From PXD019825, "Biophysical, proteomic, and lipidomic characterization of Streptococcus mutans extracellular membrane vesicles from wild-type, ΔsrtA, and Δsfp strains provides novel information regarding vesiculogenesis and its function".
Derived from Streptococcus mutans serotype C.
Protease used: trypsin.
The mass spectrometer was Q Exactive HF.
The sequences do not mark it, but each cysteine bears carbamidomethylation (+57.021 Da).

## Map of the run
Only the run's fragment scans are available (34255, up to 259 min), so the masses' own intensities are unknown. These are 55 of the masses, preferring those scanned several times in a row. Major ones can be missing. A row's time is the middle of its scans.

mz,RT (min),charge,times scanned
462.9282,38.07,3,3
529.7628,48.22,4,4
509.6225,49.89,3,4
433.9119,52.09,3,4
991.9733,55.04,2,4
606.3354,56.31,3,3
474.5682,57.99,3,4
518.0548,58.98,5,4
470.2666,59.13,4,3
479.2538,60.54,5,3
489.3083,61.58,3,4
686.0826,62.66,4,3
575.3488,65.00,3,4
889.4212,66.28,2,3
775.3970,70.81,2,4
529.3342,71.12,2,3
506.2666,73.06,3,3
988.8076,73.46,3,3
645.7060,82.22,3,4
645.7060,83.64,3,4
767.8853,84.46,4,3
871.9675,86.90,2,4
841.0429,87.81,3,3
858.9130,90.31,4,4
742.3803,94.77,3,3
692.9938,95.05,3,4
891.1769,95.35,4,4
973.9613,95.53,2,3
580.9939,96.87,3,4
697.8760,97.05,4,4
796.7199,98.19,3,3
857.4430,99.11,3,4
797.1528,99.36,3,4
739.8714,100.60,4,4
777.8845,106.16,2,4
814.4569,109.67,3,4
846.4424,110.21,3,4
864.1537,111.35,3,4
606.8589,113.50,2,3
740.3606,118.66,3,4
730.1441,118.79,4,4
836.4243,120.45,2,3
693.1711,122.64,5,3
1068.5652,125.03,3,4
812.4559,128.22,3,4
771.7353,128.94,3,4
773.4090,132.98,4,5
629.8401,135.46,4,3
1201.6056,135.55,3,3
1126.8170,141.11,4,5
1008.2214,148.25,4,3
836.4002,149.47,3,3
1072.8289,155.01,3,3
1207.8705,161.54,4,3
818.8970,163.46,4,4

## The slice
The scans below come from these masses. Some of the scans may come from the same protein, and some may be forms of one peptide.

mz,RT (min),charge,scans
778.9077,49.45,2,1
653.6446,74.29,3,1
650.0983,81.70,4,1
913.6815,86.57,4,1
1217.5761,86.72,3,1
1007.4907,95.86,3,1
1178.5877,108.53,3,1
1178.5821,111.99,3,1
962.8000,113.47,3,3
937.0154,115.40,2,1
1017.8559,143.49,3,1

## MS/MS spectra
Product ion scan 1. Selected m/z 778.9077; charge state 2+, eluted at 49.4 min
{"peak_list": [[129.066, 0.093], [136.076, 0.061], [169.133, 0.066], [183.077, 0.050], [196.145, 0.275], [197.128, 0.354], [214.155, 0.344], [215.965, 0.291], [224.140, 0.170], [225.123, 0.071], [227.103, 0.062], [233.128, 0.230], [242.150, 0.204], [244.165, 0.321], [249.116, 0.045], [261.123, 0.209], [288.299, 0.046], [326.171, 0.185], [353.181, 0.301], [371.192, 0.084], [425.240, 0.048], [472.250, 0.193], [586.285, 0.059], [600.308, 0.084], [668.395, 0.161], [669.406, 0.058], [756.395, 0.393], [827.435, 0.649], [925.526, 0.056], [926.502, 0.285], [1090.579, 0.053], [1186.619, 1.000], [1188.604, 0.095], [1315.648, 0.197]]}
Plausible peptides:
  QIEPYVAGVQPAER | 99%
Fragment matches: [(1186.619, "y(11)"), (827.435, "y(8)"), (756.395, "y(7)"), (214.155, "a(2)"), (353.181, "b(3)-H2O"), (926.502, "y(9)"), (233.128, "internal-PY-CO"), (261.123, "internal-PY"), (242.150, "b(2)"), (1315.648, "y(12)"), (472.250, "y(4)"), (224.140, "b(2)-H2O"), (129.066, "internal-AG"), (371.192, "b(3)"), (600.308, "y(5)"), (225.123, "b(2)-NH3"), (227.103, "internal-EP"), (136.076, "immonium Y")]

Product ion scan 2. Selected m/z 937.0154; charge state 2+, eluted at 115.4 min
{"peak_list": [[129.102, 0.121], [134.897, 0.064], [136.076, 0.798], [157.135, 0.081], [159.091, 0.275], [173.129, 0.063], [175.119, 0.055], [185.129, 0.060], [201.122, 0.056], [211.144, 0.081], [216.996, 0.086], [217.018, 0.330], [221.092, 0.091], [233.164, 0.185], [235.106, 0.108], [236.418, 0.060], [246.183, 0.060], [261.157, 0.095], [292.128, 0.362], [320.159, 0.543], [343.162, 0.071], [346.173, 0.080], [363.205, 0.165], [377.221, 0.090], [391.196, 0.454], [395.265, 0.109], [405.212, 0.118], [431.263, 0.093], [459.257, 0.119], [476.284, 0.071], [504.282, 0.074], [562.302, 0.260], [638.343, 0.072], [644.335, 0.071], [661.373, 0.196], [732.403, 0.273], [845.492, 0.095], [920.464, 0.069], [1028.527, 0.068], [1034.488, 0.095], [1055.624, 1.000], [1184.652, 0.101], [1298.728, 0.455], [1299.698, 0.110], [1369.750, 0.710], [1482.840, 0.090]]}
Plausible peptides:
  VGYAIANEPLIAVMNAVK | 99%
Fragment matches: [(1055.624, "y(10)"), (136.076, "immonium Y"), (1369.750, "y(13)"), (320.159, "b(3)"), (1298.728, "y(12)"), (391.196, "b(4)"), (292.128, "internal-GYA"), (732.403, "y(7)"), (562.302, "y(5)"), (661.373, "y(6)"), (363.205, "a(4)"), (129.102, "a(2)"), (405.212, "internal-GYAI"), (395.265, "internal-PLIA"), (235.106, "internal-YA"), (1184.652, "y(11)"), (845.492, "y(8)"), (431.263, "y(4)"), (221.092, "internal-GY"), (1482.840, "y(14)"), (211.144, "internal-PL"), (157.135, "internal-AI-CO"), (504.282, "b(5)"), (476.284, "a(5)"), (644.335, "y(6)-NH3"), (1028.527, "b(10)"), (246.183, "y(2)"), (185.129, "internal-AI")]

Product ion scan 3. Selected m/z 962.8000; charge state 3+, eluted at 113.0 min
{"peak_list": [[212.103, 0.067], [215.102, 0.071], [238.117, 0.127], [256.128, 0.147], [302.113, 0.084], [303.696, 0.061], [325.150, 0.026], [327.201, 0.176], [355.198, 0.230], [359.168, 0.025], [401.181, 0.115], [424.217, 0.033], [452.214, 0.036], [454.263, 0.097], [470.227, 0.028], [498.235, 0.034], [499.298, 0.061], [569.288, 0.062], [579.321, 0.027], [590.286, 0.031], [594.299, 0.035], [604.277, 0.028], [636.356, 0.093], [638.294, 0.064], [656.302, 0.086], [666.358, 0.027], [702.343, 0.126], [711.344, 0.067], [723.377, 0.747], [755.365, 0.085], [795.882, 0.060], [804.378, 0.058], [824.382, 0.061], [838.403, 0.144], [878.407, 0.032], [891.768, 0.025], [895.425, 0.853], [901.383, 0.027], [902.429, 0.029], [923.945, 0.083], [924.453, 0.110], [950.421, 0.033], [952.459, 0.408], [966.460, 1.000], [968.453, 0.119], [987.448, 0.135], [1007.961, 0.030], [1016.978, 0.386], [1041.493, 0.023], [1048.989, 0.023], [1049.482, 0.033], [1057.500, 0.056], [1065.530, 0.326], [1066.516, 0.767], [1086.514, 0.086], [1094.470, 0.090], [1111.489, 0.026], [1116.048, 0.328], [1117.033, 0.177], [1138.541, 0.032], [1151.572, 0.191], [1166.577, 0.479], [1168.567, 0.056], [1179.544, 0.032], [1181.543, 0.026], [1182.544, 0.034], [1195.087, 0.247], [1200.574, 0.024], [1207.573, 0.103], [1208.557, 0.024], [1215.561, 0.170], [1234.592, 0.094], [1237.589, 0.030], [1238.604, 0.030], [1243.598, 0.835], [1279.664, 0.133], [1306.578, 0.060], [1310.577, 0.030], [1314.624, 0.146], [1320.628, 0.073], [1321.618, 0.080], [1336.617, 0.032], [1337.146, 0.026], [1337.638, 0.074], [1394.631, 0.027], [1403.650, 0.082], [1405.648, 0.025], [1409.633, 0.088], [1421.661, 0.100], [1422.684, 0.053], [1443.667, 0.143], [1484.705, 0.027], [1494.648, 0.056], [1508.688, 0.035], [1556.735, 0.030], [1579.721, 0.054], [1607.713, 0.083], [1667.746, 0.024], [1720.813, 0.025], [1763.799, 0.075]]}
Plausible peptides: no peptide assigned

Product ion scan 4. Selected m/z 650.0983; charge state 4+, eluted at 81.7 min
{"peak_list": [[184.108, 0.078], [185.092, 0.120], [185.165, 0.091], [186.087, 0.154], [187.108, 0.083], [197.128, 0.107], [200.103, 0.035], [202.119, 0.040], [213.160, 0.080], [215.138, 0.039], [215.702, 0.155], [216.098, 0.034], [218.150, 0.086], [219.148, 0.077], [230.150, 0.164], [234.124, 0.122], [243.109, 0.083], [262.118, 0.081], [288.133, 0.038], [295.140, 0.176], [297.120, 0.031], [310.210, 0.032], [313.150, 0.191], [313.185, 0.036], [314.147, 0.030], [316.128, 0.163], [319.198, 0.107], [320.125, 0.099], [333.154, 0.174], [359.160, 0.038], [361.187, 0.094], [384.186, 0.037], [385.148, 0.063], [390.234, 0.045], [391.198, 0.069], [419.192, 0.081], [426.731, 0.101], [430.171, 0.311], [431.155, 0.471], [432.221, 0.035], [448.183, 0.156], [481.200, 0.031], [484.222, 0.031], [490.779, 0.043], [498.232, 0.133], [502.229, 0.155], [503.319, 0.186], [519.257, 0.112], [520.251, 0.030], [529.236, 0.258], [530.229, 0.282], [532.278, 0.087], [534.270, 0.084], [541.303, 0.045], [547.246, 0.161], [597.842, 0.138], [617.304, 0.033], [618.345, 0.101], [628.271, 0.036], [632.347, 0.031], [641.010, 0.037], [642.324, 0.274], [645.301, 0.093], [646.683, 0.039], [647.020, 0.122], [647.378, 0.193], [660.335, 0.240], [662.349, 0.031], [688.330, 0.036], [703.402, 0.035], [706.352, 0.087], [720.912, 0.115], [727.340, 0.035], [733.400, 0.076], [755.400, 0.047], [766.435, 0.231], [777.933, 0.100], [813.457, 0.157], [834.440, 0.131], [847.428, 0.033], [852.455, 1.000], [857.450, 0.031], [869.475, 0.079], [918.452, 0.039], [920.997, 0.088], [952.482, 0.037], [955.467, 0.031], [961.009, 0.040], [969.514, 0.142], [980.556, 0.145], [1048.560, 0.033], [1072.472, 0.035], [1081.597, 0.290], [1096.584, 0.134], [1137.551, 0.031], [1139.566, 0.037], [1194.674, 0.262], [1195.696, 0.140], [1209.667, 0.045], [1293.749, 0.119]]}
Plausible peptides:
  QGFDVLPSQANFVLTKPHDLATAK | 99%
Fragment matches: [(852.455, "y(8)"), (431.155, "b(4)-NH3"), (430.171, "b(4)-H2O"), (1081.597, "y(10)"), (530.229, "b(5)-NH3"), (642.324, "b(6)-H2O"), (1194.674, "y(11)"), (529.236, "b(5)-H2O"), (660.335, "b(6)"), (647.378, "y(12)++"), (313.150, "internal-PSQ"), (503.319, "y(5)"), (295.140, "internal-PSQ-H2O"), (333.154, "b(3)"), (230.150, "internal-TK"), (316.128, "b(3)-NH3"), (547.246, "b(5)"), (813.457, "y(15)++"), (448.183, "b(4)"), (186.087, "b(2)"), (980.556, "y(9)"), (969.514, "y(18)++"), (597.842, "y(11)++"), (498.232, "internal-PSQAN"), (834.440, "y(8)-H2O"), (234.124, "internal-NF-CO"), (185.092, "internal-PS"), (1293.749, "y(12)"), (720.912, "y(13)++"), (519.257, "a(5)"), (319.198, "y(3)"), (197.128, "internal-LT-H2O"), (426.731, "y(8)++"), (618.345, "y(6)"), (777.933, "y(14)++"), (320.125, "internal-GFD"), (361.187, "internal-NFV"), (645.301, "internal-PSQANF"), (185.165, "internal-VL-CO"), (920.997, "y(17)++"), (218.150, "y(2)"), (187.108, "y(4)-NH3++"), (419.192, "internal-GFDV"), (262.118, "internal-NF"), (213.160, "internal-VL"), (755.400, "y(7)"), (541.303, "y(10)++"), (390.234, "y(4)"), (490.779, "y(9)++"), (961.009, "y(18)-NH3++"), (215.138, "internal-LT"), (646.683, "y(18)+++"), (384.186, "internal-PSQA"), (432.221, "internal-ANFV"), (200.103, "internal-QA"), (216.098, "internal-SQ"), (310.210, "internal-VLP"), (314.147, "internal-QAN")]

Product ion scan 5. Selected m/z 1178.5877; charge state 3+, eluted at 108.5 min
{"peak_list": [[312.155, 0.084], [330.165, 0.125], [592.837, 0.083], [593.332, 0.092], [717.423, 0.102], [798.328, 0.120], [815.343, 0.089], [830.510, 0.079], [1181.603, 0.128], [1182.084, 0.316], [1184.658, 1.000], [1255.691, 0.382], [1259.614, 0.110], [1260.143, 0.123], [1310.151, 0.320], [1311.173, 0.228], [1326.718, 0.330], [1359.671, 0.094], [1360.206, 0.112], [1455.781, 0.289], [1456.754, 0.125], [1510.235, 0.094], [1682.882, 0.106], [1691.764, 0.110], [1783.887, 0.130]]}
Plausible peptides:
  ITDANGNEVTGVSVDNYTNLEAAPQEIRDVLSK at M+1 | 45%
  ITDANGNEVTGVSVDNYTSLEVAPQEIRDVLSK | 45%
Different peptides fit this precursor.
Fragment matches (top candidate): [(1184.658, "y(10)"), (1255.691, "y(11)"), (1326.718, "y(12)"), (1310.151, "y(24)++"), (1455.781, "y(13)"), (1181.603, "y(21)++"), (330.165, "b(3)"), (798.328, "b(8)-NH3"), (1682.882, "y(15)"), (717.423, "y(6)"), (815.343, "b(8)"), (312.155, "b(3)-H2O"), (592.837, "y(10)++"), (830.510, "y(7)")]

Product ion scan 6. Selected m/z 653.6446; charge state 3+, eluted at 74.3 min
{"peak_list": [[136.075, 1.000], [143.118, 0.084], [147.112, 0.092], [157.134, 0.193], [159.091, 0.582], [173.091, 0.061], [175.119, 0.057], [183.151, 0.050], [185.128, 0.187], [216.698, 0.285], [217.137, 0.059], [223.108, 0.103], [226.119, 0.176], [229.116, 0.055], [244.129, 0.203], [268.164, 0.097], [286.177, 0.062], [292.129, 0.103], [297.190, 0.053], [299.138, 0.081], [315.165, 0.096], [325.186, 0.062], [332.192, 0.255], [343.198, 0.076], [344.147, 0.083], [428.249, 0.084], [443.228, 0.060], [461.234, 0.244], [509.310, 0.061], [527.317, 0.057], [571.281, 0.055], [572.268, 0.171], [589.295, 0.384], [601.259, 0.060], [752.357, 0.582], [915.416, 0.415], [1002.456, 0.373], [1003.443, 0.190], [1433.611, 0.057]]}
Plausible peptides:
  LATAAVEDWSYYQENAK | 99%
Fragment matches: [(136.075, "immonium Y"), (752.357, "y(6)"), (159.091, "immonium W"), (915.416, "y(7)"), (589.295, "y(5)"), (1002.456, "y(8)"), (332.192, "y(3)"), (461.234, "y(4)"), (244.129, "internal-ATA"), (157.134, "a(2)"), (185.128, "b(2)"), (226.119, "internal-ATA-H2O"), (572.268, "y(5)-NH3"), (292.129, "internal-YQ"), (268.164, "b(3)-H2O"), (315.165, "y(3)-NH3"), (147.112, "y(1)"), (428.249, "b(5)"), (344.147, "internal-VED"), (343.198, "internal-TAAV"), (286.177, "b(3)"), (509.310, "b(6)-H2O"), (173.091, "internal-AT"), (443.228, "y(4)-H2O"), (527.317, "b(6)"), (571.281, "y(5)-H2O"), (229.116, "internal-VE")]

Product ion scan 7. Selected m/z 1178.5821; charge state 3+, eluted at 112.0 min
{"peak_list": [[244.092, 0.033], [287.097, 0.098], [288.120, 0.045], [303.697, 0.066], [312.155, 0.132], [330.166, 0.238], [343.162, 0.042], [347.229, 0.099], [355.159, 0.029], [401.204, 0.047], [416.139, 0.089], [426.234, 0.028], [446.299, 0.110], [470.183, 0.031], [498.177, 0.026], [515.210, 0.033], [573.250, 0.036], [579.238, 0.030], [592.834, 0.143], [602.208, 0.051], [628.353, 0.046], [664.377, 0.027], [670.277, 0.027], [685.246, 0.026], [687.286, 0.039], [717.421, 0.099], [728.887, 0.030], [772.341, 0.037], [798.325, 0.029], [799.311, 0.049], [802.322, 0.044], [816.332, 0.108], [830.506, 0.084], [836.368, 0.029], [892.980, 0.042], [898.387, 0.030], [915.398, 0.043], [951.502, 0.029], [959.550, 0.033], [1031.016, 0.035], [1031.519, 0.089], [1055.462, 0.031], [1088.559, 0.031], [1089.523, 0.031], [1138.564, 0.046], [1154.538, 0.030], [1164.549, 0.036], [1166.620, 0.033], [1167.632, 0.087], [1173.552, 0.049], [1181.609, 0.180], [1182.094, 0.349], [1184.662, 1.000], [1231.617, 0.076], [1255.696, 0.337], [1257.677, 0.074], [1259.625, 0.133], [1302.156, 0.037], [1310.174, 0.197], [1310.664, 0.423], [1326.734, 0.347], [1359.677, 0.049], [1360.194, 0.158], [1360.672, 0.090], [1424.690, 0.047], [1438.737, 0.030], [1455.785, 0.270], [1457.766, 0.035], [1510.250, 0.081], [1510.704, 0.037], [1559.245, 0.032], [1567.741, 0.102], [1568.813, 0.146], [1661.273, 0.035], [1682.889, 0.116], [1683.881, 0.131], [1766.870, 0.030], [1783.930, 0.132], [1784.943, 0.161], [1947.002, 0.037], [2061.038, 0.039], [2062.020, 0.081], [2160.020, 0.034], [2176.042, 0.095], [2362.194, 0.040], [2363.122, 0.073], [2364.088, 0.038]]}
Plausible peptides:
  ITDANGNEVTGVSVDNYTNLEAAPQEIRDVLSK at M+1 | 90%
Fragment matches: [(1184.662, "y(10)"), (1326.734, "y(12)"), (1255.696, "y(11)"), (1455.785, "y(13)"), (330.166, "b(3)"), (1310.174, "y(24)++"), (1181.609, "y(21)++"), (1784.943, "y(16) 13C"), (592.834, "y(10)++"), (1259.625, "y(23)++"), (312.155, "b(3)-H2O"), (1783.930, "y(16)"), (1683.881, "y(15) 13C"), (1682.889, "y(15)"), (446.299, "y(4)"), (717.421, "y(6)"), (347.229, "y(3)"), (1031.519, "y(18)++ 13C"), (1167.632, "y(10)-NH3"), (830.506, "y(7)"), (1359.677, "y(25)++"), (401.204, "b(4)"), (628.353, "y(11)++"), (288.120, "internal-TDA"), (343.162, "internal-NEV"), (2362.194, "y(21)"), (2061.038, "y(18)"), (1947.002, "y(17)"), (1031.016, "y(18)++"), (959.550, "y(8)"), (244.092, "internal-NE"), (1055.462, "b(11)-NH3"), (1088.559, "y(19)++"), (1438.737, "y(13)-NH3"), (1154.538, "b(12)-NH3"), (1766.870, "parent++"), (355.159, "internal-PQE"), (798.325, "b(8)-NH3")]

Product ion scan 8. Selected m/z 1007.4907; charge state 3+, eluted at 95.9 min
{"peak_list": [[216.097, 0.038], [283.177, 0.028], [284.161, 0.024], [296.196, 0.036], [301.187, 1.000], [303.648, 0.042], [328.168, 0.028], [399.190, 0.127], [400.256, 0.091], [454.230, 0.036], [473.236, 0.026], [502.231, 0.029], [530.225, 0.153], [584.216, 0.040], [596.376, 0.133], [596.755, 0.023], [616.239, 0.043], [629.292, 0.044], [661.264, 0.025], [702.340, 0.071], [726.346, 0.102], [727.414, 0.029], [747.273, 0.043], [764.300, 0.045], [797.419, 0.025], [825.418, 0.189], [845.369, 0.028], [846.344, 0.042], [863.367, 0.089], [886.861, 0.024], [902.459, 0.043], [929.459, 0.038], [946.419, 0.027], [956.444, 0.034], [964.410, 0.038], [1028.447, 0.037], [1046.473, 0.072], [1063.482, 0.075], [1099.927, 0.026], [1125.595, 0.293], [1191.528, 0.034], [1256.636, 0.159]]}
Plausible peptides:
  MSGPNNYVTVGATSATNVMPVSDMPVVPGK | 90%
Fragment matches: [(301.187, "y(3)"), (1125.595, "y(11)"), (825.418, "y(8)-NH3"), (1256.636, "y(12)"), (530.225, "internal-PVSDM"), (596.376, "y(6)"), (400.256, "y(4)"), (863.367, "b(8)"), (1063.482, "b(10)"), (1046.473, "b(10)-NH3"), (764.300, "b(7)"), (747.273, "b(7)-NH3"), (846.344, "b(8)-NH3"), (584.216, "b(6)-NH3"), (216.097, "internal-TN"), (964.410, "b(9)"), (929.459, "y(9)"), (296.196, "internal-PVV"), (1191.528, "b(12)"), (727.414, "y(7)"), (328.168, "internal-VMP"), (845.369, "b(8)-H2O"), (283.177, "y(3)-H2O"), (946.419, "b(9)-H2O"), (284.161, "y(3)-NH3")]

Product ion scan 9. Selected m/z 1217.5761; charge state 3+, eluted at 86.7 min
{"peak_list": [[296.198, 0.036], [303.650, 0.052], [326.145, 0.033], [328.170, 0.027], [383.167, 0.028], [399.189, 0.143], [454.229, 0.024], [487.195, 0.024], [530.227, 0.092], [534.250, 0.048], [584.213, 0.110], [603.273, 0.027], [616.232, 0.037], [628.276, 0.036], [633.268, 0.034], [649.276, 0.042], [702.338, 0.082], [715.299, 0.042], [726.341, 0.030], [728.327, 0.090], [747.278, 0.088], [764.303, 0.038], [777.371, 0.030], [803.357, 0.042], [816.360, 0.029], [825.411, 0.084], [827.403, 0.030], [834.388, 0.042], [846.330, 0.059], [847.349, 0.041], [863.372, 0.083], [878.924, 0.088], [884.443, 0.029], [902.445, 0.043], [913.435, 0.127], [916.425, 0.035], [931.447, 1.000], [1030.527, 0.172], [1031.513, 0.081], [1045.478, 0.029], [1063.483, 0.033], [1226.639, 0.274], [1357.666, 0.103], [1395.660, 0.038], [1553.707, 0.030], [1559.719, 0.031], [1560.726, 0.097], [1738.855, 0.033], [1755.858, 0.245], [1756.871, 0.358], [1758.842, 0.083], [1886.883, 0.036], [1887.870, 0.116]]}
Relative to scan 8, this peptide measures about 630.26 Da heavier. The peaks in common include scan 8's b(7), b(8) and b(10). Shifted by that mass: scan 8's y(3) to 931.447 (y(9) here), y(4) to 1030.527 (y(10) here), y(6) to 1226.639 (y(12) here), y(7) to 1357.666 (y(13) here), y(9) to 1559.719 (y(15) here).
Plausible peptides:
  MSGPNNYVTVGATSATNVMPVSDMPVVPGKDNTDGK | 90%
Fragment matches: [(931.447, "y(9)"), (1756.871, "y(17) 13C"), (1226.639, "y(12)"), (1755.858, "y(17)"), (1030.527, "y(10)"), (399.189, "internal-PVSD"), (913.435, "y(9)-H2O"), (584.213, "b(6)-NH3"), (1357.666, "y(13)"), (530.227, "internal-PVSDM"), (747.278, "b(7)-NH3"), (863.372, "b(8)"), (846.330, "b(8)-NH3"), (534.250, "y(5)"), (834.388, "y(8)"), (649.276, "y(6)"), (764.303, "b(7)"), (296.198, "internal-PVV"), (1886.883, "y(18)"), (1738.855, "y(17)-NH3"), (1063.483, "b(10)"), (326.145, "internal-PNN"), (1559.719, "y(15)"), (777.371, "y(7)"), (1045.478, "b(10)-H2O"), (383.167, "internal-GPNN"), (328.170, "internal-VMP"), (487.195, "b(5)")]

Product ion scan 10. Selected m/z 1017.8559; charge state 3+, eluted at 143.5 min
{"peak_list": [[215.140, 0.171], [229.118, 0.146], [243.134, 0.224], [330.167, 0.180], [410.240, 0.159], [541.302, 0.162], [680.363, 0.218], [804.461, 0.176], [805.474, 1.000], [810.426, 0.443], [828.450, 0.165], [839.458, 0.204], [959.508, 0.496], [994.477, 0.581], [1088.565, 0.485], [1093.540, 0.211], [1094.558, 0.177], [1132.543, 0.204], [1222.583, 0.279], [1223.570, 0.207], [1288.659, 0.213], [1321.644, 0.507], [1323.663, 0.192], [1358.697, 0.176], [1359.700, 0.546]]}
Plausible peptides: no peptide assigned

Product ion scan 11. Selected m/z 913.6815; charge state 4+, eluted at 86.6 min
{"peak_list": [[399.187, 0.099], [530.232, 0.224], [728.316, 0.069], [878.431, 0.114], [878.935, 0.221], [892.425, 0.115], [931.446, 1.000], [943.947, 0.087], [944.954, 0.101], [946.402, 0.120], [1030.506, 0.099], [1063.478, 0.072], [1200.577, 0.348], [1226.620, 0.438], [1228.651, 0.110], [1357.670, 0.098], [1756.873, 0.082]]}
Plausible peptides:
  MSGPNNYVTVGATSATNVMPVSDMPVVPGKDNTDGK at M+1 | 40%
  MSGPNNYVTVGATSATN(deam)VMPVSDMPVVPGKDNTDGK | 15%
  something unlisted | 45%
Deamidation and a 13C precursor both add about 1 Da.
Fragment matches (top candidate): [(931.446, "y(9)"), (1226.620, "y(12)"), (878.935, "y(17)++ 13C"), (946.402, "b(9)-H2O"), (878.431, "y(17)++"), (399.187, "internal-PVSD"), (1030.506, "y(10)"), (1357.670, "y(13)"), (943.947, "y(18)++"), (1063.478, "b(10)")]

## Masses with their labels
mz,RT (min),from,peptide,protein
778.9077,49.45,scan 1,QIEPYVAGVQPAER,hisC
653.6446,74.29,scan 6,LATAAVEDWSYYQENAK,hisC
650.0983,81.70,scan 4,QGFDVLPSQANFVLTKPHDLATAK,hisC
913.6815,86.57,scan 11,MSGPNNYVTVGATSATNVMPVSDMPVVPGKDNTDGK at M+1 (only a guess),"a variant or close relative of pac, if the peptide is right"
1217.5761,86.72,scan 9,MSGPNNYVTVGATSATNVMPVSDMPVVPGKDNTDGK,a variant or close relative of pac
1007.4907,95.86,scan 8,MSGPNNYVTVGATSATNVMPVSDMPVVPGK,a variant or close relative of pac
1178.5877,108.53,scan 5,ITDANGNEVTGVSVDNYTNLEAAPQEIRDVLSK at M+1 (only a guess),"pac (or a close relative), if the peptide is right"
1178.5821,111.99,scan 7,ITDANGNEVTGVSVDNYTNLEAAPQEIRDVLSK at M+1,pac (or a close relative)
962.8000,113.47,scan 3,not assigned,-
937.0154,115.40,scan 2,VGYAIANEPLIAVMNAVK,hisC
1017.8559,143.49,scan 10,not assigned,-

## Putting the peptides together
- Scans 1, 2, 4 and 6: 4 peptides of Histidinol-phosphate aminotransferase (hisC, Q8DTQ4). These scans cover residues 7-20, 215-232, 247-263 and 279-302 of its 349 residues.
- Scans 7, 8 and 9: 3 peptides of Major cell-surface adhesin PAc (pac, P11657) or of its close relatives. Scans 5 and 11 may belong here too.